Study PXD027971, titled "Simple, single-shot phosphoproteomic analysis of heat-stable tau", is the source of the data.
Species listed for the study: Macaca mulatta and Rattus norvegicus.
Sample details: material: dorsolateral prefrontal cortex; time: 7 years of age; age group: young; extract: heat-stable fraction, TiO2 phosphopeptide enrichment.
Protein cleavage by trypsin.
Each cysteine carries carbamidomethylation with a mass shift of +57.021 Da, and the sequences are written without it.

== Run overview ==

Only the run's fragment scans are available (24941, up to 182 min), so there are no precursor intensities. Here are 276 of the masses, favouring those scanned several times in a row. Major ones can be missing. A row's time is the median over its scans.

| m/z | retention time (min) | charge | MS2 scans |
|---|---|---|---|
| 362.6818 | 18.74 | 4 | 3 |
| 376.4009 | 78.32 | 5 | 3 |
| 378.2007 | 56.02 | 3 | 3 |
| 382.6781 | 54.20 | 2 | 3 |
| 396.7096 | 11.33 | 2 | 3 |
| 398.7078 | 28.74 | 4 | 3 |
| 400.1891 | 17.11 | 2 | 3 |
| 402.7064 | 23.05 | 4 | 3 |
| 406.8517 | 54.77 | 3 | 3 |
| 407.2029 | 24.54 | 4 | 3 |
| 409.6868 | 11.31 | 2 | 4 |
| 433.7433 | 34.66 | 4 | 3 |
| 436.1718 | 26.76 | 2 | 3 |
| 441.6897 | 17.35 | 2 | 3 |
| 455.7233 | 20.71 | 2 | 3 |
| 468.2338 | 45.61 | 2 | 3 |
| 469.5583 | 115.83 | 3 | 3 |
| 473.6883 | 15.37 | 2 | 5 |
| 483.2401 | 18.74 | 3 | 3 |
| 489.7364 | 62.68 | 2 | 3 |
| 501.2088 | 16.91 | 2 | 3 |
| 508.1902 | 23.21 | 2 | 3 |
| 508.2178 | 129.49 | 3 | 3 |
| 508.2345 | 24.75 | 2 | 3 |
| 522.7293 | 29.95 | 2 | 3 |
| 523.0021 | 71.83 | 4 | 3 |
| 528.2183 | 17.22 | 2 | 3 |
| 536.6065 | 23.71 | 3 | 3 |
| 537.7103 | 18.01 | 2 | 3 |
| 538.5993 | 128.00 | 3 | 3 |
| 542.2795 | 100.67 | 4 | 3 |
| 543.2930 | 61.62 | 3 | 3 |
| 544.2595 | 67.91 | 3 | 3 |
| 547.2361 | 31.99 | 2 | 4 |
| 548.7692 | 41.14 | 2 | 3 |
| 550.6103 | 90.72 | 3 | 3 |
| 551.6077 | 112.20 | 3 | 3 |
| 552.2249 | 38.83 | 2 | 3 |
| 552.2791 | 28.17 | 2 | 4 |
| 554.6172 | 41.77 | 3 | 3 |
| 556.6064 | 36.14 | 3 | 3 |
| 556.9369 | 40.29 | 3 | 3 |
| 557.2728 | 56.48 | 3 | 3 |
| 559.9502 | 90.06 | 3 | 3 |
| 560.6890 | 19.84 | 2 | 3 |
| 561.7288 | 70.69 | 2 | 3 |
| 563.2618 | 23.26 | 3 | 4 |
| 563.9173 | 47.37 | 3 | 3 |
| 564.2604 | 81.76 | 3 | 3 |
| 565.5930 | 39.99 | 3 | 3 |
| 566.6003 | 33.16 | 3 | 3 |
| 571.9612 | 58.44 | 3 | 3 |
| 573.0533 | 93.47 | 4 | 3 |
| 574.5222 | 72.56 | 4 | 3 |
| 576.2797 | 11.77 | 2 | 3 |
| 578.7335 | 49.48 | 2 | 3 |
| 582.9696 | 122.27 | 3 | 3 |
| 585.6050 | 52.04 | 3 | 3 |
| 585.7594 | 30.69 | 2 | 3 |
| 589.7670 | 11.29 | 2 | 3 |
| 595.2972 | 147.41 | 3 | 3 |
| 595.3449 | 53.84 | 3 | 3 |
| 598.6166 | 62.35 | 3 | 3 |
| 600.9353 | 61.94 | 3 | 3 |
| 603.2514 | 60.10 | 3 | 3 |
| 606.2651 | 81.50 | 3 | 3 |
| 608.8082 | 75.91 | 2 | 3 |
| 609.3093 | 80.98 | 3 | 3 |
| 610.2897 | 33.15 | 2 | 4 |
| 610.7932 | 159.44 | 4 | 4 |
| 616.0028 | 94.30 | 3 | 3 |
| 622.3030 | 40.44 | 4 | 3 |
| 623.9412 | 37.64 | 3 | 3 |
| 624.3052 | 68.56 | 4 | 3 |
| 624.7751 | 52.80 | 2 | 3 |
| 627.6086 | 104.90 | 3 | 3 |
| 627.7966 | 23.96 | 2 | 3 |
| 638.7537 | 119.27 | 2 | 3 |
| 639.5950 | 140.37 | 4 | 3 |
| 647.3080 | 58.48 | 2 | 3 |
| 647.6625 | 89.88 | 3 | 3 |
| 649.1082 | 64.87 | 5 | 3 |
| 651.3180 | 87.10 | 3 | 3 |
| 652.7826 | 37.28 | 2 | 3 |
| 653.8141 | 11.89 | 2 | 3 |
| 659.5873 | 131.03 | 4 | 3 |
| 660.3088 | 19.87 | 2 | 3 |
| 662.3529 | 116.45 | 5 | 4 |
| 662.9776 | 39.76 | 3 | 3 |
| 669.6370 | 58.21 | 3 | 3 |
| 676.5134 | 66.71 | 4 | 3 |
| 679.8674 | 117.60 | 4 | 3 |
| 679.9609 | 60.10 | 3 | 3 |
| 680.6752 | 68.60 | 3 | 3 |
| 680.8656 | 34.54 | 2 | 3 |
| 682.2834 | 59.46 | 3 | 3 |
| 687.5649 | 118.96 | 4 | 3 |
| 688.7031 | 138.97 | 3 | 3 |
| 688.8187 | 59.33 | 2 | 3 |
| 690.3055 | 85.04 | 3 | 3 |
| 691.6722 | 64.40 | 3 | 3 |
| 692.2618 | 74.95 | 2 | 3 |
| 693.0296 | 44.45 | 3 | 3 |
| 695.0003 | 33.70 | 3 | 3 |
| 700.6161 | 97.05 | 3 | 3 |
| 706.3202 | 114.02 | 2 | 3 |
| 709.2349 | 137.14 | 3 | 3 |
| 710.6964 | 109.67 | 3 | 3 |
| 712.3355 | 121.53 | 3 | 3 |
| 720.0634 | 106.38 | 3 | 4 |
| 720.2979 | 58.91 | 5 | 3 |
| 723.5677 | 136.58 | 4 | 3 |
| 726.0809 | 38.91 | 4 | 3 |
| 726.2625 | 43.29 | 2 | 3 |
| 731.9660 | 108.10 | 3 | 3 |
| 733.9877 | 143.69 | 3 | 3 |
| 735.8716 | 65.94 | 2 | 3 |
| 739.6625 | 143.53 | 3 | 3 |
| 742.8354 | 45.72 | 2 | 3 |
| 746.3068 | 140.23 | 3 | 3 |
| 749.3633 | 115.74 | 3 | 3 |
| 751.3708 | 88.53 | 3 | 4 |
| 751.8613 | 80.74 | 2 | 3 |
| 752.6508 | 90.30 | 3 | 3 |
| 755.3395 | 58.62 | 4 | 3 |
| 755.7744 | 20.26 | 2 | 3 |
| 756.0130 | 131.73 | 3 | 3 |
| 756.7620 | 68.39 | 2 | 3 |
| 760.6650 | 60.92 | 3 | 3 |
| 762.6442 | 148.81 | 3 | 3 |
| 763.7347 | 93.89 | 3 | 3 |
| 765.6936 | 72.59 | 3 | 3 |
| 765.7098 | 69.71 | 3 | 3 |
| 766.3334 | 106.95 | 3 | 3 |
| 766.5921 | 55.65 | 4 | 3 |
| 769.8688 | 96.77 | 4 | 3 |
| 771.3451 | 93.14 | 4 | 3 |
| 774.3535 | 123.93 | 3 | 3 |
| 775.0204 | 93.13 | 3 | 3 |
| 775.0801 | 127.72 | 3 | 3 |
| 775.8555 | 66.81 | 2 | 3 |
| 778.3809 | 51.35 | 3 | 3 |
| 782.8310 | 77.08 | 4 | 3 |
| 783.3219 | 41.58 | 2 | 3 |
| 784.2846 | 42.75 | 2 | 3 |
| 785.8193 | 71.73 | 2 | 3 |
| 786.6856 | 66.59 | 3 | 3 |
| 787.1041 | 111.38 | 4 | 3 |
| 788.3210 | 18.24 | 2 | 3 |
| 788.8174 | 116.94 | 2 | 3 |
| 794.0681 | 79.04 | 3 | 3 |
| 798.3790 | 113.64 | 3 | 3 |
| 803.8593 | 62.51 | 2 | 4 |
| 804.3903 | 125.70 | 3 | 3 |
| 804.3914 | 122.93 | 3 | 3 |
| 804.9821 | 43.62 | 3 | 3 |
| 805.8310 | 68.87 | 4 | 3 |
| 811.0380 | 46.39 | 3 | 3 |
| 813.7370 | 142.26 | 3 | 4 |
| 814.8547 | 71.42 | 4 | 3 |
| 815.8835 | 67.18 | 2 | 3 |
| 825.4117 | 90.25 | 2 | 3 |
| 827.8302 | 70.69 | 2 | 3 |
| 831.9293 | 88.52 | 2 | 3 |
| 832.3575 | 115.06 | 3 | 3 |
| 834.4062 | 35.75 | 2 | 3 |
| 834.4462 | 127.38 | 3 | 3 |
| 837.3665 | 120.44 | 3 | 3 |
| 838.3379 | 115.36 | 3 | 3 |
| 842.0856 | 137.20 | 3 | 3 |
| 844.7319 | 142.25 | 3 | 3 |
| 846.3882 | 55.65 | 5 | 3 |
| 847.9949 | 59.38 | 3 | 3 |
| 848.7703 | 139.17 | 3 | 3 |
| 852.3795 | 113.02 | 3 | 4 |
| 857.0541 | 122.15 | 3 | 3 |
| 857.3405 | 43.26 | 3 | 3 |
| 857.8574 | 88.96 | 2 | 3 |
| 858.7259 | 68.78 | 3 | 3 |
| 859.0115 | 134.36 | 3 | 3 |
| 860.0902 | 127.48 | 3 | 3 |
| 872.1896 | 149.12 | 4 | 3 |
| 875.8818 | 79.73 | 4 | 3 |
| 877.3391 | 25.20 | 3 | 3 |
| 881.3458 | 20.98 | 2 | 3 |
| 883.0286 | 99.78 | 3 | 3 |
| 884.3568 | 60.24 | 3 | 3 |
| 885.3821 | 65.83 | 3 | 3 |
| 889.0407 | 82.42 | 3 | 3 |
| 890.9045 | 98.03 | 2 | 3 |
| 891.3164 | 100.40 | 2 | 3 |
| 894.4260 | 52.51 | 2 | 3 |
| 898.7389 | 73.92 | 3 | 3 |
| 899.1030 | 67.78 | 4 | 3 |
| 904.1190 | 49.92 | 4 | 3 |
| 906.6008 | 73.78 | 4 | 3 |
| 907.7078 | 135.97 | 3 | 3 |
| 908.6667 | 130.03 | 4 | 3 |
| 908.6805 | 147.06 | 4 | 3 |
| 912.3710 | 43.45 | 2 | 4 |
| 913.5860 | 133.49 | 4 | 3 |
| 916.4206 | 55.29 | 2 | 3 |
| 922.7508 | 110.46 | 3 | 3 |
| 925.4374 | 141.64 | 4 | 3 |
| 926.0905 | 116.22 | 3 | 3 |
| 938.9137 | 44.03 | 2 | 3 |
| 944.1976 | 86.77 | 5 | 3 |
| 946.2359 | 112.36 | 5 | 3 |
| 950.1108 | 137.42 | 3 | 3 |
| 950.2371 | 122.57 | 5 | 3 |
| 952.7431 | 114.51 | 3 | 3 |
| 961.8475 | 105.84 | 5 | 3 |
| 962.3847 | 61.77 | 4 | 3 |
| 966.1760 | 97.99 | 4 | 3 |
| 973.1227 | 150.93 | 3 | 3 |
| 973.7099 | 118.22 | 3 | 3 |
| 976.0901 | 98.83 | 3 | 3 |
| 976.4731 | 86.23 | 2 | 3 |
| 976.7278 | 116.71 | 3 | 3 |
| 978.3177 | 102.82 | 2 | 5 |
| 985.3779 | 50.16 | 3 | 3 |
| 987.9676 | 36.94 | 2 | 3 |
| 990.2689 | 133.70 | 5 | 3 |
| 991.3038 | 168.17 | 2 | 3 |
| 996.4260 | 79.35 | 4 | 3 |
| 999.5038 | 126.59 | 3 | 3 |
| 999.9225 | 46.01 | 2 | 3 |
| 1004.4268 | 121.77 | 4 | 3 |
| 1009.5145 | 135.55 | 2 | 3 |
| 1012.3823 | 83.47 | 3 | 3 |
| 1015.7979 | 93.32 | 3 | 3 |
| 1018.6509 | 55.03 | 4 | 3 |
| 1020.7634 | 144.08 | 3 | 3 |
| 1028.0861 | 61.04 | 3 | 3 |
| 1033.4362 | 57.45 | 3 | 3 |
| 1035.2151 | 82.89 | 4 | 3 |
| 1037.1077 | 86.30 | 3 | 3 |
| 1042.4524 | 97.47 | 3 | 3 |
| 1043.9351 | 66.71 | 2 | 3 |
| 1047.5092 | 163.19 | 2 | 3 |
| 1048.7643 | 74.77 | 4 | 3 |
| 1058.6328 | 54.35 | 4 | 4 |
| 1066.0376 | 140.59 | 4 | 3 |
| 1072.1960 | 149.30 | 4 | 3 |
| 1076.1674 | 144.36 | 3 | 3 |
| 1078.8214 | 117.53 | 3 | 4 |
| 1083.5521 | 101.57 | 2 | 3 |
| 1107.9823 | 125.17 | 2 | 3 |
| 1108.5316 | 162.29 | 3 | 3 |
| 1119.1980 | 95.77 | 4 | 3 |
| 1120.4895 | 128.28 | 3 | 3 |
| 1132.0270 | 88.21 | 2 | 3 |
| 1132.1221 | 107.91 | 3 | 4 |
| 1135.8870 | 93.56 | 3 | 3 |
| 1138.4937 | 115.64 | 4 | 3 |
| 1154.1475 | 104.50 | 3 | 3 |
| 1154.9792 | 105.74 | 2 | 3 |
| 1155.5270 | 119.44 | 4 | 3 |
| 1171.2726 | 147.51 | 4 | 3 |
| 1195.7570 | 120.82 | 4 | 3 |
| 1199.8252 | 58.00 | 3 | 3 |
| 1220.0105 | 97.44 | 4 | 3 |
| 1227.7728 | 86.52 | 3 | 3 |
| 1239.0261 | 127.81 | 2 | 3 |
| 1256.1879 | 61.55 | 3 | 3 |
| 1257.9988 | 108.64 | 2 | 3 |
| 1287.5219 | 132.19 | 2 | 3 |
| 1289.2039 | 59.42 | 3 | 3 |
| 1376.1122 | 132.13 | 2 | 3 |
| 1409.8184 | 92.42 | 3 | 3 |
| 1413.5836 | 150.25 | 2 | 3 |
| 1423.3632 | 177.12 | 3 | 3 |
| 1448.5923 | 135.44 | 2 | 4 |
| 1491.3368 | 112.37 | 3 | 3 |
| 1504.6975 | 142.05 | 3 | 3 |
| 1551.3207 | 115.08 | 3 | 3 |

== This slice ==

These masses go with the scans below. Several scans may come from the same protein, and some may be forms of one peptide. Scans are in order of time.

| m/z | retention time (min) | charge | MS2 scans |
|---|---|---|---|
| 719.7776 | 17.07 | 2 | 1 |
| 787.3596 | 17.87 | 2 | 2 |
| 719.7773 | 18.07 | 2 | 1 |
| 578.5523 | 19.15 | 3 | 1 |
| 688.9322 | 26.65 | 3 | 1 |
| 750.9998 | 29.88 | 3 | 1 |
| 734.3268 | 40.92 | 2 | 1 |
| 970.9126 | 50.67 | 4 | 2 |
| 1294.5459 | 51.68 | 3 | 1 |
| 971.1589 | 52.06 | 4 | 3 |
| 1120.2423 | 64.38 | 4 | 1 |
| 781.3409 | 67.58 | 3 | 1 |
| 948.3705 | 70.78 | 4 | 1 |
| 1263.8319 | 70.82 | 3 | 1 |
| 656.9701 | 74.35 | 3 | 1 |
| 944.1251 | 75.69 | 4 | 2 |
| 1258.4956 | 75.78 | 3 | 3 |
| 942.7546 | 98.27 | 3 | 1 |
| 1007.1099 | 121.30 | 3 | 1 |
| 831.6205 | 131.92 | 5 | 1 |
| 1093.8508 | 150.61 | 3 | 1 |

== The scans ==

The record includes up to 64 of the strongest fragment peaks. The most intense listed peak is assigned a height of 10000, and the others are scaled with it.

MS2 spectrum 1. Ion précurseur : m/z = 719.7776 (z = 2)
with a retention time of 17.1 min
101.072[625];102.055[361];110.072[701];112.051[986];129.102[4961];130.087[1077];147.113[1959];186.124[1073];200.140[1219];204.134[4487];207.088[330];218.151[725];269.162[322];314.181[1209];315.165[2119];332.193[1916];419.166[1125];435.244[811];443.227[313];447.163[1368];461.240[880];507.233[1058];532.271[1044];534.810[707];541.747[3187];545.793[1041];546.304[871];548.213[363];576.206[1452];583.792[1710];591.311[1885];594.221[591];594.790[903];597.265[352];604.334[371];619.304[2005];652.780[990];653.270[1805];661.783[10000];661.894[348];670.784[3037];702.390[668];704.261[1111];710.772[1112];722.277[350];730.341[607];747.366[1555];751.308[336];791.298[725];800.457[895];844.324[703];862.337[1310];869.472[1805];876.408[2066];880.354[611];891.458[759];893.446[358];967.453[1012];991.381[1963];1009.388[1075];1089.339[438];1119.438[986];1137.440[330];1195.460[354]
Hits:
1. EES(ph)HEQSAEQGK | very high
Protein: SPARC-like protein 1 (SPARCL1, F6R2E7)
Peak annotations:
- 147.113: y1
- 204.134: y2
- 332.193: y3
- 461.240: y4
- 532.271: y5
- 619.304: y6
- 747.366: y7
- 876.408: y8
- 507.233: y9++
- 129.102: y1-H2O
- 130.087: y1-NH3
- 186.124: y2-H2O
- 314.181: y3-H2O
- 315.165: y3-NH3
- 443.227: y4-H2O
- 730.341: y7-NH3
- 541.747: y10-H3PO4++
- 594.221: b5-H3PO4
- 722.277: b6-H3PO4
- 880.354: b8-H3PO4
- 1009.388: b9-H3PO4
- 1089.339: b9-H2O
- 1137.440: b10-H3PO4
- 102.055: a1
- 670.784: prec-H3PO4++
- 710.772: prec-H2O++
- 101.072: imm. Q
- 110.072: imm. H

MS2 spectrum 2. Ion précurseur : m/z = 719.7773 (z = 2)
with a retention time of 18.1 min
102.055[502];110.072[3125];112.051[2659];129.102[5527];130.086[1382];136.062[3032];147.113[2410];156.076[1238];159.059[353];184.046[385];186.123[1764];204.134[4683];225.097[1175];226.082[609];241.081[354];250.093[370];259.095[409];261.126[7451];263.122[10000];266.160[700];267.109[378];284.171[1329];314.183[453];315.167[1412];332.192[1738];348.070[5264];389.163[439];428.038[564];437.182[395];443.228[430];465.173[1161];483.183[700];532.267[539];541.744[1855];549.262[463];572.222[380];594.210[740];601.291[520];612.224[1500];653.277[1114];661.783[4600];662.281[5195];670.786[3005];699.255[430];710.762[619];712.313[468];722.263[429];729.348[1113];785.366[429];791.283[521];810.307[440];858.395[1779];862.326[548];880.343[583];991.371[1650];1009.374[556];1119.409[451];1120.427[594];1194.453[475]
Same precursor as scan 1. A modification may sit on another residue here, which would move the fragments between the two sites. Shared peaks include scan 1's y1, y2, y3 and y5.
Hits:
1. EESHEQS(ph)AEQGK | very high
Protein: SPARC-like protein 1 (SPARCL1, F6R2E7)
Peak annotations:
- 147.113: y1
- 204.134: y2
- 332.192: y3
- 532.267: y5
- 259.095: b2
- 483.183: b4
- 612.224: b5
- 129.102: y1-H2O
- 130.086: y1-NH3
- 186.123: y2-H2O
- 314.183: y3-H2O
- 315.167: y3-NH3
- 443.228: y4-H2O
- 601.291: y6-H3PO4
- 729.348: y7-H3PO4
- 810.307: y7-NH3
- 858.395: y8-H3PO4
- 541.744: y10-H3PO4++
- 241.081: b2-H2O
- 465.173: b4-H2O
- 594.210: b5-H2O
- 880.343: b8-H3PO4
- 102.055: a1
- 670.786: prec-H3PO4++
- 110.072: imm. H

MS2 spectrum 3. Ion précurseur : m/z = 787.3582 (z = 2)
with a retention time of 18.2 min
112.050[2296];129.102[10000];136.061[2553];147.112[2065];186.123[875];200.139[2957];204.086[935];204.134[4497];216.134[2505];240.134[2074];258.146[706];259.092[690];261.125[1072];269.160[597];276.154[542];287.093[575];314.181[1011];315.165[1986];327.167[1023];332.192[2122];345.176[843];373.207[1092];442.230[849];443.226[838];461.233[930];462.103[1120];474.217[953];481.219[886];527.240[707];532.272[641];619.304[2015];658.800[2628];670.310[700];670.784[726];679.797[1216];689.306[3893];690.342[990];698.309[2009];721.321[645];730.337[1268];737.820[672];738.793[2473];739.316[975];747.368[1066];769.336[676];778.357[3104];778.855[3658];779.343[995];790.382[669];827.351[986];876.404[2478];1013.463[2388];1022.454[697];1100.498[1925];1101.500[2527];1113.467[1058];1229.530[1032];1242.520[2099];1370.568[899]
Against scan 1, this peptide measures about 135.16 Da heavier. Recurring here: that scan's y1, y2, y3, y4, y5, y6, y7 and y8.
Hits:
1. SKEESHEQSAEQGK | very high
Protein: SPARC-like protein 1 (SPARCL1, F6R2E7)
Peak annotations:
- 147.112: y1
- 204.134: y2
- 332.192: y3
- 461.233: y4
- 532.272: y5
- 619.304: y6
- 747.368: y7
- 876.404: y8
- 1013.463: y9
- 1100.498: y10
- 1229.530: y11
- 679.797: y12++
- 216.134: b2
- 345.176: b3
- 474.217: b4
- 698.309: b6
- 827.351: b7
- 1113.467: b10
- 1242.520: b11
- 1370.568: b12
- 129.102: y1-H2O
- 186.123: y2-H2O
- 314.181: y3-H2O
- 315.165: y3-NH3
- 443.226: y4-H2O
- 730.337: y7-NH3
- 670.784: y12-H2O++
- 327.167: b3-H2O
- 670.310: a6
- 778.357: prec-H2O++
- 240.134: int(KE-H2O)
- 258.146: int(KE)
- 259.092: int(EE)
- 778.855: prec-H2O++ 13C
- 1101.500: y10 13C

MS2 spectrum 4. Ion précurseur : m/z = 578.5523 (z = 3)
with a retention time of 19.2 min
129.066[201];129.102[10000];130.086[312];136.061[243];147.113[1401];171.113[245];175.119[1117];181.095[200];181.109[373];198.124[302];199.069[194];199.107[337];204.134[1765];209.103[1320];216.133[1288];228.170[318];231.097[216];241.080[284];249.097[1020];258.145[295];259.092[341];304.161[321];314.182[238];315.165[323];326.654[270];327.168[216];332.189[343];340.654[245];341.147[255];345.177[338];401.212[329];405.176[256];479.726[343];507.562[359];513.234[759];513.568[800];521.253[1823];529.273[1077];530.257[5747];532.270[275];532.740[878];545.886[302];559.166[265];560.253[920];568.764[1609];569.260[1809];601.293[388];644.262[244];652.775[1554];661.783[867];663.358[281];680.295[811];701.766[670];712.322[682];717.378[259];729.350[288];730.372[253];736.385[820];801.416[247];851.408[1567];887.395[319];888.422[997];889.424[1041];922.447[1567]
Against scan 3, this peptide measures about 159.93 Da heavier. Recurring here: that scan's b2, b3, y1, y2, y3 and y5.
Hits:
1. SKEES(ph)HEQS(ph)AEQGK | very high
Protein: SPARC-like protein 1 (SPARCL1, F6R2E7)
Peak annotations:
- 147.113: y1
- 204.134: y2
- 332.189: y3
- 532.270: y5
- 216.133: b2
- 345.177: b3
- 129.102: y1-H2O
- 130.086: y1-NH3
- 314.182: y3-H2O
- 315.165: y3-NH3
- 601.293: y6-H3PO4
- 729.350: y7-H3PO4
- 198.124: b2-H2O
- 199.107: b2-NH3
- 327.168: b3-H2O
- 680.295: b6-H3PO4
- 340.654: b6-H3PO4++
- 405.176: b7-H3PO4++
- 545.886: prec-H3PO4+++

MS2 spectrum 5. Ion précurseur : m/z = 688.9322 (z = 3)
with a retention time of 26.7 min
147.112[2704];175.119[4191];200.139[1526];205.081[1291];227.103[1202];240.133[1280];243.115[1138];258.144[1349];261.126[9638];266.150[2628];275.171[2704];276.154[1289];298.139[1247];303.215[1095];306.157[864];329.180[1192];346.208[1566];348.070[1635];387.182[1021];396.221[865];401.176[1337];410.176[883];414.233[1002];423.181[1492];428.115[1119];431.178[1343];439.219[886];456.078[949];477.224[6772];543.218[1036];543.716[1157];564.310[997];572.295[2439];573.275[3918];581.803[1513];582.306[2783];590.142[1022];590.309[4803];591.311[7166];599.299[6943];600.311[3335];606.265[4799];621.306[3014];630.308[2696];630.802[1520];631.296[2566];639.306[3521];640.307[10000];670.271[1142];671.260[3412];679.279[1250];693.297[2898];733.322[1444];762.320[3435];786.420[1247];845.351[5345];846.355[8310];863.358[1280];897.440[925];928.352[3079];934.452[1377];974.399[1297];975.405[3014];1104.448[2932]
Hits:
1. KAENSSNDEETS(ph)SEGNMR | high
Protein: SPARC-like protein 1 (SPARCL1, F6R2E7)
Peak annotations:
- 175.119: y1
- 306.157: y2
- 477.224: y4
- 606.265: y5
- 693.297: y6
- 200.139: b2
- 329.180: b3
- 846.355: b8
- 975.405: b9
- 1104.448: b10
- 762.320: y7-H3PO4
- 863.358: y8-H3PO4
- 543.716: b10-H2O++

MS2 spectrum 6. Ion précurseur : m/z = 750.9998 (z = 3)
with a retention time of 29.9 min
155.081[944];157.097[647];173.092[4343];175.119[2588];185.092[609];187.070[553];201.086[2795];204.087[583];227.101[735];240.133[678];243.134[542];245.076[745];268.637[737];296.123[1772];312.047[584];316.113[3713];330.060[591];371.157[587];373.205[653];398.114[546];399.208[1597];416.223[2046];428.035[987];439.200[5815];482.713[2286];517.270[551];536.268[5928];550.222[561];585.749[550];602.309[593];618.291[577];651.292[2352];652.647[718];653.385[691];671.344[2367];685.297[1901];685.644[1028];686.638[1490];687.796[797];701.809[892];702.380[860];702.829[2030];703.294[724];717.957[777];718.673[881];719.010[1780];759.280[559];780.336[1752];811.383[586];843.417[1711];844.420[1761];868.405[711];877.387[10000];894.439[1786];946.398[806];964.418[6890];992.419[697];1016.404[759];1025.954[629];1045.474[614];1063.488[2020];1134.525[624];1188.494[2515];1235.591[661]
Hits:
1. AEDAENEKETAVSPEDHSHR | very high
Protein: SPARC-like protein 1 (SPARCL1, F6R2E7)
Peak annotations:
- 175.119: y1
- 399.208: y3
- 536.268: y4
- 268.637: y4++
- 651.292: y5
- 780.336: y6
- 877.387: y7
- 439.200: y7++
- 964.418: y8
- 482.713: y8++
- 1063.488: y9
- 1134.525: y10
- 618.291: y11++
- 811.383: y14++
- 868.405: y15++
- 1025.954: y18++
- 201.086: b2
- 316.113: b3
- 759.280: b7
- 1016.404: b9
- 1188.494: b11
- 687.796: b13++
- 1045.474: y9-H2O
- 585.749: b11-H2O++
- 173.092: a2
- 157.097: int(SP-CO)
- 185.092: int(SP)
- 187.070: int(DA)
- 227.101: int(PE)
- 245.076: int(ED)

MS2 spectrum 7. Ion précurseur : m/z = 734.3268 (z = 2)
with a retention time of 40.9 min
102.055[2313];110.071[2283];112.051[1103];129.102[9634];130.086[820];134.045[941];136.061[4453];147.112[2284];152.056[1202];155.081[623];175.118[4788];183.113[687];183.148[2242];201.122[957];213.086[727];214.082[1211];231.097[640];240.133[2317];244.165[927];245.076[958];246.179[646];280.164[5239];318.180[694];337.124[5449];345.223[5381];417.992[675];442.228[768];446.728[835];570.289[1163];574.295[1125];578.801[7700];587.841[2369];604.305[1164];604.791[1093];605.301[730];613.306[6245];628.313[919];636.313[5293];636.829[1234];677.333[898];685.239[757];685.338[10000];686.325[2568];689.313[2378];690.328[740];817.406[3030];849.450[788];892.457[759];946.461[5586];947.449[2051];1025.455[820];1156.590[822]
Hits:
1. SGS(ph)PLEKDNDGLR | high
Protein: Eukaryotic translation initiation factor 4E nuclear import factor 1 (EIF4ENIF1, F6QCK1)
Peak annotations:
- 175.118: y1
- 345.223: y3
- 574.295: y5
- 689.313: y6
- 817.406: y7
- 946.461: y8
- 1156.590: y10
- 578.801: y10++
- 570.289: y10-NH3++
- 613.306: y11-H3PO4++
- 214.082: b3-H3PO4
- 1025.455: b10-H3PO4
- 685.338: prec-H3PO4++
- 102.055: imm. E

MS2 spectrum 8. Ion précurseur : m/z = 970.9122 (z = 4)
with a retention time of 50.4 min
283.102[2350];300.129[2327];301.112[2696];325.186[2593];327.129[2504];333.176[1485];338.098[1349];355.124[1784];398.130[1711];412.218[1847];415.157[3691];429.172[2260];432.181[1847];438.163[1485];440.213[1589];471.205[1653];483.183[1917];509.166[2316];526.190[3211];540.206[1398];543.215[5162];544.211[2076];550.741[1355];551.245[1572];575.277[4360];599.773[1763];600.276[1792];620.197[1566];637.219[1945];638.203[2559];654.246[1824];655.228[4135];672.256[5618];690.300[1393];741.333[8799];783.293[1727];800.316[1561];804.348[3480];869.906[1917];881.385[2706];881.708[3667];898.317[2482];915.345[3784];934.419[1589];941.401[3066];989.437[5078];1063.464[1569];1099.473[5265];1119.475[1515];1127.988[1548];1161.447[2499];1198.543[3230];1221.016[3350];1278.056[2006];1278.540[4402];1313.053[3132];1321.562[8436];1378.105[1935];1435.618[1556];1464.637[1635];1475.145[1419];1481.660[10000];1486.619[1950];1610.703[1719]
Hits:
1. DQGNQEQDPNISNGEEEEEKEPGEVGTHNDNQEGK | very high
Protein: SPARC-like protein 1 (SPARCL1, F6R2E7)
Peak annotations:
- 333.176: y3
- 575.277: y5
- 690.300: y6
- 804.348: y7
- 941.401: y8
- 471.205: y8++
- 1099.473: y10
- 1198.543: y11
- 599.773: y11++
- 1481.660: y14
- 741.333: y14++
- 1610.703: y15
- 869.906: y16++
- 934.419: y17++
- 1063.464: y19++
- 1127.988: y20++
- 1221.016: y22++
- 1321.562: y24++
- 1378.105: y25++
- 989.437: y27+++
- 301.112: b3
- 415.157: b4
- 543.215: b5
- 672.256: b6
- 800.316: b7
- 915.345: b8
- 1464.637: y14-NH3
- 1119.475: y20-NH3++
- 1313.053: y24-NH3++
- 1475.145: y27-NH3++
- 283.102: b3-H2O
- 398.130: b4-NH3
- 526.190: b5-NH3
- 654.246: b6-H2O
- 655.228: b6-NH3
- 783.293: b7-NH3
- 898.317: b8-NH3
- 300.129: int(QGN)
- 325.186: int(PNI)
- 327.129: int(DPN)
- 412.218: int(PNIS)
- 429.172: int(GNQE)
- 440.213: int(DPNI)
- 600.276: y11++ 13C

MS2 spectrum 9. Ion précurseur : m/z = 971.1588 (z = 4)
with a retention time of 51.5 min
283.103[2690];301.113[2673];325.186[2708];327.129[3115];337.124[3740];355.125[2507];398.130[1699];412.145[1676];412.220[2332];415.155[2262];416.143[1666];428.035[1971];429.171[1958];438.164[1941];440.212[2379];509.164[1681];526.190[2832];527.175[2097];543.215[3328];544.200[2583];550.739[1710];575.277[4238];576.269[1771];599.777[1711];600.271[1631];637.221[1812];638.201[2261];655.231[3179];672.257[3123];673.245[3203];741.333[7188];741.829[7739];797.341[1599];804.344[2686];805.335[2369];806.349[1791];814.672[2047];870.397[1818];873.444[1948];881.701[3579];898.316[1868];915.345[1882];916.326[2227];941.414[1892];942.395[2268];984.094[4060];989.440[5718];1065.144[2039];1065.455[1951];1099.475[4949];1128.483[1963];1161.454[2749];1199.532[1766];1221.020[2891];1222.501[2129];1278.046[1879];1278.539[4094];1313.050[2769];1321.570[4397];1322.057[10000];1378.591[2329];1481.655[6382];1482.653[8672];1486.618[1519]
Hits:
1. DQGNQEQDPNISN(deam)GEEEEEKEPGEVGTHNDNQEGK | low
2. DQGNQEQDPNISNGEEEEEKEPGEVGTHNDNQEGK picked at isotope +1 | very low
3. DQGNQEQDPNISNGEEEEEKEPGEVGTHN(deam)DNQEGK | very low
Protein: SPARC-like protein 1 (SPARCL1, F6R2E7), if the peptide is right
Peak annotations for the leading candidate:
- 575.277: y5
- 804.344: y7
- 941.414: y8
- 1099.475: y10
- 599.777: y11++
- 1481.655: y14
- 741.333: y14++
- 1221.020: y22++
- 1278.539: y23++
- 1322.057: y24++
- 881.701: y24+++
- 1378.591: y25++
- 942.395: y34++++
- 301.113: b3
- 415.155: b4
- 543.215: b5
- 672.257: b6
- 915.345: b8
- 797.341: y15-NH3++
- 1313.050: y24-H2O++
- 283.103: b3-H2O
- 398.130: b4-NH3
- 526.190: b5-NH3
- 655.231: b6-NH3
- 898.316: b8-NH3
- 1222.501: b11-NH3
- 325.186: int(PNI)
- 327.129: int(DPN)
- 412.220: int(PNIS)
- 429.171: int(GNQE)
- 440.212: int(DPNI)
- 741.829: y14++ 13C
- 1482.653: y14 13C

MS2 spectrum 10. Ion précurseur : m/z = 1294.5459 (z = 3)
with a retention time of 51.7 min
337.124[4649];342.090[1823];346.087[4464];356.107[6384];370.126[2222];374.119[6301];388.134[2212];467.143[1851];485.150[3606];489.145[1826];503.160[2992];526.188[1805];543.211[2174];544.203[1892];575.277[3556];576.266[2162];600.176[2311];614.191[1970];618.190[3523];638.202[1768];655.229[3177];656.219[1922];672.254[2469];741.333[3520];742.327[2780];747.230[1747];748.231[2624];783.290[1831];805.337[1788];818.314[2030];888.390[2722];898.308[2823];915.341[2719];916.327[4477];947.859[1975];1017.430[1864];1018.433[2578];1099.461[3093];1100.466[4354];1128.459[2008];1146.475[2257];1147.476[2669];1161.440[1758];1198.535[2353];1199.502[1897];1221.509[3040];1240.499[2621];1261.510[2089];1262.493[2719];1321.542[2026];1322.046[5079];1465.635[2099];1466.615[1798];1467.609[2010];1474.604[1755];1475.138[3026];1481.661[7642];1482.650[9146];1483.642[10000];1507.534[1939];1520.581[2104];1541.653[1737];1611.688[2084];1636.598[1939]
Hits:
1. DQGNQEQ(deam)DPNISNGEEEEEKEPGEVGTHNDNQEGK | very low
2. DQGNQEQDPNISNGEEEEEKEPGEVGTHNDNQEGK picked at isotope +1 | very low
3. DQGNQEQDPNISN(deam)GEEEEEKEPGEVGTHNDNQEGK | very low
4. DQGNQEQDPNISNGEEEEEKEPGEVGTHN(deam)DNQEGK | very low
Protein: SPARC-like protein 1 (SPARCL1, F6R2E7), if the peptide is right
Peak annotations for the leading candidate:
- 575.277: y5
- 1099.461: y10
- 1198.535: y11
- 1481.661: y14
- 741.333: y14++
- 1321.542: y24++
- 1483.642: y27++
- 543.211: b5
- 672.254: b6
- 916.327: b8
- 1240.499: b11
- 1474.604: y27-H2O++
- 1475.138: y27-NH3++
- 526.188: b5-NH3
- 655.229: b6-NH3
- 783.290: b7-H2O
- 898.308: b8-H2O
- 356.107: int(EQ(deam)D-H2O)
- 374.119: int(EQ(deam)D)
- 388.134: int(EEE)
- 1322.046: y24++ 13C

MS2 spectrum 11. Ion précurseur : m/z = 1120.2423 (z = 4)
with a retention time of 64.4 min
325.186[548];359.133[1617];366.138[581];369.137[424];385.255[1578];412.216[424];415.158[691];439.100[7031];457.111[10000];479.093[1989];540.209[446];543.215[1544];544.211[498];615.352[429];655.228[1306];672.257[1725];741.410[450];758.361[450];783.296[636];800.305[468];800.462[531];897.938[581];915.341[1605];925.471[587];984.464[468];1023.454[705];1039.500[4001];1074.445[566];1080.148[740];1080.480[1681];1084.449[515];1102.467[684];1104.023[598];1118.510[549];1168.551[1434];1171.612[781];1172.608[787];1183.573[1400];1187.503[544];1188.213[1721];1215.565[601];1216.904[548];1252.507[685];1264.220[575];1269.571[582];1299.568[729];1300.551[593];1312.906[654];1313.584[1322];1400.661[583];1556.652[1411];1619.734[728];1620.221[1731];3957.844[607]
Compared with scan 8, this peptide measures about 597.32 Da heavier. The peaks in common include scan 8's b4, b5, b6, b7 and b8. Moved by the same mass, divided by the ion's charge: scan 8's y24++ to 1620.221 (y29++ here).
Hits:
1. DQGNQEQDPNISN(deam)GEEEEEKEPGEVGTHNDNQEGKTELPR | moderate
2. DQGNQEQDPNISNGEEEEEKEPGEVGTHNDNQEGKTELPR picked at isotope +1 | very low
Deamidation and a 13C precursor both add about 1 Da.
Protein: SPARC-like protein 1 (SPARCL1, F6R2E7)
Peak annotations for the leading candidate:
- 385.255: y3
- 615.352: y5
- 800.462: y7
- 1171.612: y10
- 1400.661: y12
- 897.938: y16++
- 1039.500: y19++
- 1104.023: y20++
- 1620.221: y29++
- 1080.480: y29+++
- 1269.571: y34+++
- 415.158: b4
- 543.215: b5
- 672.257: b6
- 800.305: b7
- 915.341: b8
- 655.228: b6-NH3
- 783.296: b7-NH3
- 325.186: int(PNI)
- 412.216: int(PNIS)
- 1172.608: y10 13C

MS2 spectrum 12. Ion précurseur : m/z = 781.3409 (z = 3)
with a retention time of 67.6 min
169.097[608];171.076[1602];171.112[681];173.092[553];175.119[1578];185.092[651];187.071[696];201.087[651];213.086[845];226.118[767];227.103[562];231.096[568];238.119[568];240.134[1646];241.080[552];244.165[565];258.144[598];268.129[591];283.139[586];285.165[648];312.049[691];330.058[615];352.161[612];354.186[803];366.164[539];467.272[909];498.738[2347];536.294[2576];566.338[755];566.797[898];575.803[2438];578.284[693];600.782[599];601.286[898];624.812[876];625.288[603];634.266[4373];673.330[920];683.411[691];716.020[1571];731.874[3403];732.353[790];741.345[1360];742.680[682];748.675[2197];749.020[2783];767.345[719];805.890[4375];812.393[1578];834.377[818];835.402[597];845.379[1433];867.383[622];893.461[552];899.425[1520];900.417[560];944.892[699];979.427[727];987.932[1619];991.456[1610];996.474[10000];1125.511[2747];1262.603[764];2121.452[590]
Hits:
1. RQS(ph)IS(ph)PPYKEPSAYQSSTR | high
Protein: Cyclin-dependent kinase 12 (Cdk12, Q3MJK5, Rattus norvegicus)
Peak annotations:
- 175.119: y1
- 578.284: y5
- 741.345: y6
- 812.393: y7
- 899.425: y8
- 996.474: y9
- 498.738: y9++
- 1125.511: y10
- 805.890: y14++
- 285.165: b2
- 979.427: y9-NH3
- 354.186: b3-H3PO4
- 467.272: b4-H3PO4
- 634.266: b5-H3PO4
- 366.164: b6-H3PO4++
- 991.456: b8-H3PO4
- 673.330: b11-H3PO4++
- 748.675: prec-H3PO4+++
- 185.092: int(PS)
- 227.103: int(EP)
- 240.134: int(KE-H2O)
- 258.144: int(KE)

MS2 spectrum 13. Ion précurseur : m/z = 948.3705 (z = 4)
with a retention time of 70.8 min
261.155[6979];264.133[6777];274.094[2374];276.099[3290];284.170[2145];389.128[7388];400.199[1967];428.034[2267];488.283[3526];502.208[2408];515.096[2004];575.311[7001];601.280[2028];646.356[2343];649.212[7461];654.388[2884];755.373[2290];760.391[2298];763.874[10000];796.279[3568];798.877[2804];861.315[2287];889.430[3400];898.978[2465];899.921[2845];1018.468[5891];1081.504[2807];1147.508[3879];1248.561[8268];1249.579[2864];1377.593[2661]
Hits:
1. M(ox)QEDEFEQDNQEQEDDNSNAETEEENASNINK picked at isotope +1 | low
2. M(ox)QEDEFEQDN(deam)QEQEDDNSNAETEEENASNINK | very low
3. M(ox)QEDEFEQDNQEQEDDN(deam)SNAETEEENASNINK | very low
4. M(ox)QEDEFEQDNQEQEDDNSN(deam)AETEEENASNINK | very low
Deamidation and a 13C precursor both add about 1 Da.
Protein: SPARC-like protein 1 (SPARCL1, F6R2E7), if the peptide is right
Peak annotations for the leading candidate:
- 261.155: y2
- 488.283: y4
- 575.311: y5
- 646.356: y6
- 760.391: y7
- 889.430: y8
- 1018.468: y9
- 1147.508: y10
- 1248.561: y11
- 1377.593: y12
- 276.099: b2
- 649.212: b5
- 796.279: b6

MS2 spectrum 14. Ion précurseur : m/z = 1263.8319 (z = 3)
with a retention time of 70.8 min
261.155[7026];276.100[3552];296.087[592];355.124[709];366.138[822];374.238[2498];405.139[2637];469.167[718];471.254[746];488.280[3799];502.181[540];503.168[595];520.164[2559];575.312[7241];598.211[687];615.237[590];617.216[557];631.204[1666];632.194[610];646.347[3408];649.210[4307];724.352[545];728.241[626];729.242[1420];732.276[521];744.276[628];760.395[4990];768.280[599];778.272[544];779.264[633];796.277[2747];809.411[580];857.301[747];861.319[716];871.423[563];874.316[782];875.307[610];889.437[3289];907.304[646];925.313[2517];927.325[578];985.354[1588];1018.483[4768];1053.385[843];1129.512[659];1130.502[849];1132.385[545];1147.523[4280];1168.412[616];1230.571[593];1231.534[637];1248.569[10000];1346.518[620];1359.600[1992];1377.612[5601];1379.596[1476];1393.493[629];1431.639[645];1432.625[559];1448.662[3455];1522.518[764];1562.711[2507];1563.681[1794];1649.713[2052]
Hits:
1. M(ox)QEDEFEQDNQEQEDDNSNAETEEENASNINK | very high
Protein: SPARC-like protein 1 (SPARCL1, F6R2E7)
Peak annotations:
- 261.155: y2
- 374.238: y3
- 488.280: y4
- 575.312: y5
- 646.347: y6
- 760.395: y7
- 889.437: y8
- 1018.483: y9
- 1147.523: y10
- 1248.569: y11
- 1377.612: y12
- 1448.662: y13
- 1562.711: y14
- 1649.713: y15
- 276.100: b2
- 405.139: b3
- 520.164: b4
- 649.210: b5
- 796.277: b6
- 925.313: b7
- 1053.385: b8
- 1168.412: b9
- 471.254: y4-NH3
- 871.423: y8-H2O
- 1129.512: y10-H2O
- 1130.502: y10-NH3
- 1230.571: y11-H2O
- 1231.534: y11-NH3
- 1359.600: y12-H2O
- 1431.639: y13-NH3
- 631.204: b5-H2O
- 632.194: b5-NH3
- 732.276: b6-CH4SO
- 778.272: b6-H2O
- 779.264: b6-NH3
- 861.319: b7-CH4SO
- 907.304: b7-H2O
- 1393.493: b11-NH3
- 1522.518: b12-NH3
- 768.280: a6

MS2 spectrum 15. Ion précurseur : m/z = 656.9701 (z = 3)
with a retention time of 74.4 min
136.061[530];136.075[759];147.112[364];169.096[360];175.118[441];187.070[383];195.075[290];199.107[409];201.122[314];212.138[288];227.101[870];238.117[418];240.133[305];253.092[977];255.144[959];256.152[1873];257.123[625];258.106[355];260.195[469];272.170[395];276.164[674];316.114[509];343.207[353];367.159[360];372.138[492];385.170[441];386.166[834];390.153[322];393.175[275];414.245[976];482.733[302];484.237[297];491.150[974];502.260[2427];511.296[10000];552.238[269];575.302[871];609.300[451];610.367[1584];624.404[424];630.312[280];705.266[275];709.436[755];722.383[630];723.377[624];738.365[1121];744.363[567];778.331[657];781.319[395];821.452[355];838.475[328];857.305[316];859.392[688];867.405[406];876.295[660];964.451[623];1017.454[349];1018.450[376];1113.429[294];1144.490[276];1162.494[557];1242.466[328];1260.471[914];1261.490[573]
Hits:
1. AGQEPS(ph)PEPGTEVVPAAPR | high
Protein: FLYWCH family member 2 (FLYWCH2, A0A5F8ALW1)
Peak annotations:
- 175.118: y1
- 272.170: y2
- 343.207: y3
- 414.245: y4
- 511.296: y5
- 256.152: y5++
- 610.367: y6
- 709.436: y7
- 838.475: y8
- 257.123: b3
- 386.166: b4
- 1260.471: b12
- 255.144: y2-NH3
- 821.452: y8-NH3
- 552.238: b6-H3PO4
- 778.331: b8-H3PO4
- 1113.429: b11-H2O
- 1162.494: b12-H3PO4
- 1242.466: b12-H2O
- 169.096: int(PA)
- 199.107: int(EP-CO)
- 227.101: int(EP)
- 240.133: int(PAA)
- 258.106: int(QE)
- 385.170: int(EPGT)
- 484.237: int(PGTEV)
- 491.150: int(EPS(ph)P)

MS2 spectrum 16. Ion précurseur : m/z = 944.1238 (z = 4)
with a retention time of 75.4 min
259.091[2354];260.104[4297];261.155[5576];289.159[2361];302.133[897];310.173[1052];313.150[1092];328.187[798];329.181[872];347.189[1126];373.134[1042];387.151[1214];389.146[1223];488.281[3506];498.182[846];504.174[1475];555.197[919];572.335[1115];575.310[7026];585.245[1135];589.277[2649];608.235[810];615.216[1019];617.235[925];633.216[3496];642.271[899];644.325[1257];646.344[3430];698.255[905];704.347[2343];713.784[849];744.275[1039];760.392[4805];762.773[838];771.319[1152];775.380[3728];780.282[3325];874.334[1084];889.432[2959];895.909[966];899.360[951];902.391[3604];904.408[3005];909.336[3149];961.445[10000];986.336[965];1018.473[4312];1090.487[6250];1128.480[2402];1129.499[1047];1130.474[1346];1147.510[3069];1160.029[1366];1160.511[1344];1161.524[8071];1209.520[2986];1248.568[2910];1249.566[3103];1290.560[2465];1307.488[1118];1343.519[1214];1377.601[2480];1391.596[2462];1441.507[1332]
Relative to scan 14, this peptide measures about 16.01 Da lighter. The peaks in common include scan 14's y5, y6, y7, y8, y9, y10, y11 and y12. Moved by the same mass: scan 14's b5 to 633.216, b6 to 780.282.
Hits:
1. MQEDEFEQDNQEQEDDNSNAETEEENASNINK | very high
Protein: SPARC-like protein 1 (SPARCL1, F6R2E7)
Peak annotations:
- 261.155: y2
- 488.281: y4
- 575.310: y5
- 646.344: y6
- 760.392: y7
- 889.432: y8
- 1018.473: y9
- 1147.510: y10
- 1248.568: y11
- 1377.601: y12
- 260.104: b2
- 389.146: b3
- 504.174: b4
- 633.216: b5
- 780.282: b6
- 909.336: b7
- 1129.499: y10-H2O
- 1130.474: y10-NH3
- 259.091: int(EE)
- 302.133: int(AET)
- 373.134: int(QED)
- 387.151: int(EQE)
- 1249.566: y11 13C

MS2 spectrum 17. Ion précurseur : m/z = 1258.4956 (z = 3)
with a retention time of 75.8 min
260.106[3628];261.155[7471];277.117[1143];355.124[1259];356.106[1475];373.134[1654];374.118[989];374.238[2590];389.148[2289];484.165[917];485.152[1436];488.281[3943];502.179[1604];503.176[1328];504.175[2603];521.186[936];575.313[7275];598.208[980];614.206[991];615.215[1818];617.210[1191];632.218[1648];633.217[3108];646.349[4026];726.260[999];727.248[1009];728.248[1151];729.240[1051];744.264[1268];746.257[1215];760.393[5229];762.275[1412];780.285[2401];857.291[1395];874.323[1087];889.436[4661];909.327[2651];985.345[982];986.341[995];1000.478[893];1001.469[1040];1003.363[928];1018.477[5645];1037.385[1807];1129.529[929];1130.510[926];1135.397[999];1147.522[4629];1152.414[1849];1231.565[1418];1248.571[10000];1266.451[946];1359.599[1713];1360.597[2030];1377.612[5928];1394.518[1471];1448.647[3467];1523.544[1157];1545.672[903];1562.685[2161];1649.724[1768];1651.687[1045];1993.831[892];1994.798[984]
Same neutral mass as scan 16, at another charge and at about the same time. Shared peaks include scan 16's y5, y6, y7, y8, y9, y10, y11 and y12.
Hits:
1. MQEDEFEQDNQEQEDDNSNAETEEENASNINK | very high
Protein: SPARC-like protein 1 (SPARCL1, F6R2E7)
Peak annotations:
- 261.155: y2
- 374.238: y3
- 488.281: y4
- 575.313: y5
- 646.349: y6
- 760.393: y7
- 889.436: y8
- 1018.477: y9
- 1147.522: y10
- 1248.571: y11
- 1377.612: y12
- 1448.647: y13
- 1562.685: y14
- 1649.724: y15
- 1993.831: y18
- 260.106: b2
- 389.148: b3
- 504.175: b4
- 633.217: b5
- 780.285: b6
- 909.327: b7
- 1037.385: b8
- 1152.414: b9
- 1266.451: b10
- 1394.518: b11
- 1523.544: b12
- 1359.599: y12-H2O
- 1545.672: y14-NH3
- 762.275: b6-H2O
- 277.117: int(EF)
- 355.124: int(QED-H2O)
- 356.106: int(EDE-H2O)
- 373.134: int(QED)
- 374.118: int(EDE)
- 502.179: int(QEDE)
- 521.186: int(EDEF)
- 1360.597: y12-H2O 13C

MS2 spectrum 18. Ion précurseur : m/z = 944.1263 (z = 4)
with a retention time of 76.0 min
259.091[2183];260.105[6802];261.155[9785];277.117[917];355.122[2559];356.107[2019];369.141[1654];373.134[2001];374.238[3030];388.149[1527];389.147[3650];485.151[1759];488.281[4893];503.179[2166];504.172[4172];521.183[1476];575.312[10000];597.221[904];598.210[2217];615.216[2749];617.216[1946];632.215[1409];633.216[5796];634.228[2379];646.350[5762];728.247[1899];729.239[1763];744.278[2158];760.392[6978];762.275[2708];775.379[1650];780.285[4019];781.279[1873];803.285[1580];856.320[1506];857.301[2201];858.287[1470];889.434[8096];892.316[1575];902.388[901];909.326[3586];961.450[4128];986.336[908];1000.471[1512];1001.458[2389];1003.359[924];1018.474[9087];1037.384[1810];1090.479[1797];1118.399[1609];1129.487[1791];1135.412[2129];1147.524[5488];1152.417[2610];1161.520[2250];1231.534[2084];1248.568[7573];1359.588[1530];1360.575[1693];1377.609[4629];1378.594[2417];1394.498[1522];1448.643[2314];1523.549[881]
Same precursor as scan 16. Shared peaks include that scan's y5, y6, y7, y8, y9, y10, y11 and y12.
Hits:
1. MQEDEFEQDNQEQEDDNSNAETEEENASNINK | very high
Protein: SPARC-like protein 1 (SPARCL1, F6R2E7)
Peak annotations:
- 261.155: y2
- 374.238: y3
- 488.281: y4
- 575.312: y5
- 646.350: y6
- 760.392: y7
- 889.434: y8
- 1018.474: y9
- 1147.524: y10
- 1248.568: y11
- 1377.609: y12
- 1448.643: y13
- 260.105: b2
- 389.147: b3
- 504.172: b4
- 633.216: b5
- 780.285: b6
- 909.326: b7
- 1037.384: b8
- 1152.417: b9
- 1523.549: b12
- 1000.471: y9-H2O
- 1001.458: y9-NH3
- 1231.534: y11-NH3
- 1359.588: y12-H2O
- 1360.575: y12-NH3
- 762.275: b6-H2O
- 259.091: int(EE)
- 277.117: int(EF)
- 355.122: int(QED-H2O)
- 373.134: int(QED)
- 521.183: int(EDEF)

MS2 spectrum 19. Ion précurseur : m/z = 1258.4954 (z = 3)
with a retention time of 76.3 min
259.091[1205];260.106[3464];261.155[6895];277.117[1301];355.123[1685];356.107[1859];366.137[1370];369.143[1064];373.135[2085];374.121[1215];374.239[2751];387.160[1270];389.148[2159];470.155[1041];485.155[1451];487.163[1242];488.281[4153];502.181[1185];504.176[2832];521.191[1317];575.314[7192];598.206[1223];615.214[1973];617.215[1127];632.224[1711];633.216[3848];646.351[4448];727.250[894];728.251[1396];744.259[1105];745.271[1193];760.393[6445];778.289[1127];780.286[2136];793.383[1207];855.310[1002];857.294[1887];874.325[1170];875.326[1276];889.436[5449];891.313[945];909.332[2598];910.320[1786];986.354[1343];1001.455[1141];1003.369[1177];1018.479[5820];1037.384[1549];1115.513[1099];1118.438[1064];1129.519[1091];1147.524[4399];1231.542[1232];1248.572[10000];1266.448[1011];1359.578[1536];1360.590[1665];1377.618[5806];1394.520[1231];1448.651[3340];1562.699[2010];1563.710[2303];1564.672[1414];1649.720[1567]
Same precursor as scan 17. The peaks in common include that scan's y8, y9, y10, y11, y12, y13, y14 and y15.
Hits:
1. MQEDEFEQDNQEQEDDNSNAETEEENASNINK | very high
Protein: SPARC-like protein 1 (SPARCL1, F6R2E7)
Peak annotations:
- 261.155: y2
- 374.239: y3
- 488.281: y4
- 575.314: y5
- 646.351: y6
- 760.393: y7
- 889.436: y8
- 1018.479: y9
- 1147.524: y10
- 1248.572: y11
- 1377.618: y12
- 1448.651: y13
- 1562.699: y14
- 1649.720: y15
- 260.106: b2
- 389.148: b3
- 504.176: b4
- 633.216: b5
- 780.286: b6
- 909.332: b7
- 1037.384: b8
- 1266.448: b10
- 1394.520: b11
- 1001.455: y9-NH3
- 1129.519: y10-H2O
- 1231.542: y11-NH3
- 1360.590: y12-NH3
- 615.214: b5-H2O
- 891.313: b7-H2O
- 259.091: int(EE)
- 277.117: int(EF)
- 355.123: int(QED-H2O)
- 356.107: int(EDE-H2O)
- 373.135: int(QED)
- 374.121: int(EDE)
- 387.160: int(NSNA)
- 521.191: int(EDEF)
- 1563.710: y14 13C

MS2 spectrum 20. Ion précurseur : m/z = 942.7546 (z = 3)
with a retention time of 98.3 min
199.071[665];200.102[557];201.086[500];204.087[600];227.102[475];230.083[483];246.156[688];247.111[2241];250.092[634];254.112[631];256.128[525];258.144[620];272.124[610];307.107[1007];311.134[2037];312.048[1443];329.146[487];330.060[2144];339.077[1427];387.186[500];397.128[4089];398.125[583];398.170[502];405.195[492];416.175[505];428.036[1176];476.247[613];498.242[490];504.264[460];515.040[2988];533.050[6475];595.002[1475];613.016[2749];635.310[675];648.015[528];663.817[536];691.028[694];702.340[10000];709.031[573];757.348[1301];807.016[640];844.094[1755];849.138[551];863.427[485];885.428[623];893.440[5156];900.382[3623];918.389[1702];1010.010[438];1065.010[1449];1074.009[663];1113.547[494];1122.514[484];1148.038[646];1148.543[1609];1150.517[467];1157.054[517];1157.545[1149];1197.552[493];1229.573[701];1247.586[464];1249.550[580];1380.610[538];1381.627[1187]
Hits: no confident match

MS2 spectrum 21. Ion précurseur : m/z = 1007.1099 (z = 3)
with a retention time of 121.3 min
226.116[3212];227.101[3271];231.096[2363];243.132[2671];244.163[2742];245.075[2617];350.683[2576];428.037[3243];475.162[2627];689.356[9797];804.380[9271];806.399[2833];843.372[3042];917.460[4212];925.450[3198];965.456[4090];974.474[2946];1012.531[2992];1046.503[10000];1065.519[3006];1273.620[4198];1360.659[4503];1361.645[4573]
Hits:
1. MTNNEDSLS(ph)PTSSTLSNLELDAAEKDR picked at isotope +1 | low
2. MTNNEDS(ph)LSPTSSTLSNLELDAAEKDR picked at isotope +1 | very low
3. MTNNEDSLSPTSS(ph)TLSNLELDAAEKDR picked at isotope +1 | very low
4. MT(ph)NNEDSLSPTSSTLSNLELDAAEKDR picked at isotope +1 | very low
The peaks do not settle the modification site.
Protein: Myocardin related transcription factor B (MRTFB, F7H4J7), if the peptide is right
Peak annotations for the leading candidate:
- 689.356: y6
- 804.380: y7
- 917.460: y8
- 1046.503: y9
- 1273.620: y11
- 1360.659: y12
- 925.450: y17++
- 965.456: y18-NH3++
- 243.132: int(LE)
- 245.075: int(ED)

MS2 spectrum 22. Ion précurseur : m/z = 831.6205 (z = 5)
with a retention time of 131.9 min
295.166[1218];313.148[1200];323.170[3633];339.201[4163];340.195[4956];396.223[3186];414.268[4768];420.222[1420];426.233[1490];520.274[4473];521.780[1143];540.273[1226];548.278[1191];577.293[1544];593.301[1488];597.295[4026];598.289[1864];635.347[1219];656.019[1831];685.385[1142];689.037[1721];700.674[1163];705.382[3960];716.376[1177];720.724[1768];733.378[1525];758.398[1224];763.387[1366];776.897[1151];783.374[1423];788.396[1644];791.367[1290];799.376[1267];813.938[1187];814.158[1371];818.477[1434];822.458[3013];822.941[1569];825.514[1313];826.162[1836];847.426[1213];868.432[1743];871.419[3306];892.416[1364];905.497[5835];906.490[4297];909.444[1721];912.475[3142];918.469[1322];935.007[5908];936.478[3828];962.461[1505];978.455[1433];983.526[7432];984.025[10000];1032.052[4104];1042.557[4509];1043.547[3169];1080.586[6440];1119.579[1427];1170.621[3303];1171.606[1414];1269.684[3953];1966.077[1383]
Hits:
1. NAPLPSLQNGPNT(ph)PNKPSSPPPPQQFVVQHSLFGSPVAK | very low
2. NAPLPS(ph)LQNGPNTPNKPSSPPPPQQFVVQHSLFGSPVAK | very low
3. NAPLPSLQNGPNTPNKPSS(ph)PPPPQQFVVQHSLFGSPVAK | very low
4. NAPLPSLQNGPNTPNKPS(ph)SPPPPQQFVVQHSLFGSPVAK | very low
The peaks do not settle the modification site.
Protein: Myocardin related transcription factor B (MRTFB, F7H4J7)
Peak annotations for the leading candidate:
- 414.268: y4
- 705.382: y7
- 818.477: y8
- 905.497: y9
- 1042.557: y10
- 521.780: y10++
- 1170.621: y11
- 1269.684: y12
- 635.347: y12++
- 822.458: y15++
- 935.007: y17++
- 1966.077: y18
- 983.526: y18++
- 656.019: y18+++
- 1032.052: y19++
- 1080.586: y20++
- 720.724: y20+++
- 396.223: b4
- 577.293: y11-NH3++
- 813.938: y15-NH3++
- 918.469: b9-NH3
- 323.170: int(PPQ)
- 340.195: int(PNK)
- 420.222: int(PPPQ)
- 426.233: int(PSLQ)
- 540.273: int(PSLQN)
- 548.278: int(PPPQQ)
- 597.295: int(PSLQNG)
- 984.025: y18++ 13C

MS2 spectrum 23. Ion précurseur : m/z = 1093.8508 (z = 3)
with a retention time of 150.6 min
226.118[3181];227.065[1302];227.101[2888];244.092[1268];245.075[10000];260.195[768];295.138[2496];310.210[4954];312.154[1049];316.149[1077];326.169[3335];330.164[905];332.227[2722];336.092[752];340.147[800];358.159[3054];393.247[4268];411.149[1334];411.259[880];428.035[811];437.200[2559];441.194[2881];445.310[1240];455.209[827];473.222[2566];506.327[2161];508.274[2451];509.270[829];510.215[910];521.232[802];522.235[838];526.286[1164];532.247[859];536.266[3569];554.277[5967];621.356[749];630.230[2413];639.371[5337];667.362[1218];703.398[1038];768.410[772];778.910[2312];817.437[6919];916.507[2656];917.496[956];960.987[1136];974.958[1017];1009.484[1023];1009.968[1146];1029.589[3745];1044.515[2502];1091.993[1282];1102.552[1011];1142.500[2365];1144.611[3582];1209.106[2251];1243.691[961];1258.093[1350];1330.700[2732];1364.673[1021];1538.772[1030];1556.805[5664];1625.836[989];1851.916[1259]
Hits:
1. EDLPVITIDPAS(ph)PQS(ph)PESVDLVNEELKGK | very high
Protein: Sodium/hydrogen exchanger (SLC9A1, H9FYP5)
Peak annotations:
- 332.227: y3
- 445.310: y4
- 703.398: y6
- 817.437: y7
- 916.507: y8
- 1029.589: y9
- 1144.611: y10
- 1243.691: y11
- 1330.700: y12
- 1556.805: y14
- 778.910: y14++
- 974.958: y17++
- 1142.500: y20++
- 245.075: b2
- 358.159: b3
- 455.209: b4
- 554.277: b5
- 667.362: b6
- 768.410: b7
- 1625.836: y15-H3PO4
- 1009.484: y18-H3PO4++
- 1258.093: y23-H3PO4++
- 227.065: b2-H2O
- 340.147: b3-H2O
- 437.200: b4-H2O
- 536.266: b5-H2O
- 330.164: a3
- 526.286: a5
- 639.371: a6
- 226.118: int(PQ)
- 227.101: int(PE)
- 244.092: int(NE)
- 310.210: int(LPV)
- 316.149: int(ESV)
- 326.169: int(DLP)
- 336.092: int(PAS(ph))
- 411.259: int(PVIT)

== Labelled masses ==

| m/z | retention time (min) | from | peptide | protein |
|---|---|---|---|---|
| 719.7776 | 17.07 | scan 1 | EES(ph)HEQSAEQGK | SPARCL1 |
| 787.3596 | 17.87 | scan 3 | SKEESHEQSAEQGK | SPARCL1 |
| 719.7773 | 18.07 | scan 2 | EESHEQS(ph)AEQGK | SPARCL1 |
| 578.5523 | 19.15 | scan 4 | SKEES(ph)HEQS(ph)AEQGK | SPARCL1 |
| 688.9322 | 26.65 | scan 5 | KAENSSNDEETS(ph)SEGNMR | SPARCL1 |
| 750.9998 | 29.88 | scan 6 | AEDAENEKETAVSPEDHSHR | SPARCL1 |
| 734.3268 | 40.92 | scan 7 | SGS(ph)PLEKDNDGLR | EIF4ENIF1 |
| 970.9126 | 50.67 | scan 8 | DQGNQEQDPNISNGEEEEEKEPGEVGTHNDNQEGK | SPARCL1 |
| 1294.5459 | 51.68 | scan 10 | DQGNQEQ(deam)DPNISNGEEEEEKEPGEVGTHNDNQEGK (only a guess) | SPARCL1, if the peptide is right |
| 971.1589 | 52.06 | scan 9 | DQGNQEQDPNISN(deam)GEEEEEKEPGEVGTHNDNQEGK (only a guess) | SPARCL1, if the peptide is right |
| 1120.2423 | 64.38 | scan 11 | DQGNQEQDPNISN(deam)GEEEEEKEPGEVGTHNDNQEGKTELPR (uncertain) | SPARCL1 |
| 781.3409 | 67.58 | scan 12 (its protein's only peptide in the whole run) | RQS(ph)IS(ph)PPYKEPSAYQSSTR | Cdk12 (rests on one peptide) |
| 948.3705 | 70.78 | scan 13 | M(ox)QEDEFEQDNQEQEDDNSNAETEEENASNINK picked at isotope +1 (only a guess) | SPARCL1, if the peptide is right |
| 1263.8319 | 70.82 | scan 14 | M(ox)QEDEFEQDNQEQEDDNSNAETEEENASNINK | SPARCL1 |
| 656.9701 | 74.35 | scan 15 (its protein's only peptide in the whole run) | AGQEPS(ph)PEPGTEVVPAAPR | FLYWCH2 (rests on one peptide) |
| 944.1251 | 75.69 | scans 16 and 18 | MQEDEFEQDNQEQEDDNSNAETEEENASNINK | SPARCL1 |
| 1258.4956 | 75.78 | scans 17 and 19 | MQEDEFEQDNQEQEDDNSNAETEEENASNINK | SPARCL1 |
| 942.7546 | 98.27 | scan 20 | no label | - |
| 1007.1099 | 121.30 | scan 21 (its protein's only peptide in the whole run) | MTNNEDSLS(ph)PTSSTLSNLELDAAEKDR picked at isotope +1 (only a guess) | MRTFB, if the peptide is right (rests on one peptide) |
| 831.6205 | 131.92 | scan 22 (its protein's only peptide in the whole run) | NAPLPSLQNGPNT(ph)PNKPSSPPPPQQFVVQHSLFGSPVAK (site uncertain) | MRTFB (rests on one peptide) |
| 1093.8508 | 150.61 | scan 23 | EDLPVITIDPAS(ph)PQS(ph)PESVDLVNEELKGK | SLC9A1 |

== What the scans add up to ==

- Scans 1, 2, 3, 4, 5, 6, 8, 11, 14, 16, 17, 18 and 19: 7 peptides of SPARC-like protein 1 (SPARCL1, F6R2E7). These scans cover residues 47-66, 76-89, 187-226, 256-287 and 406-423 of its 673 residues. Scans 9, 10 and 13 may belong here too.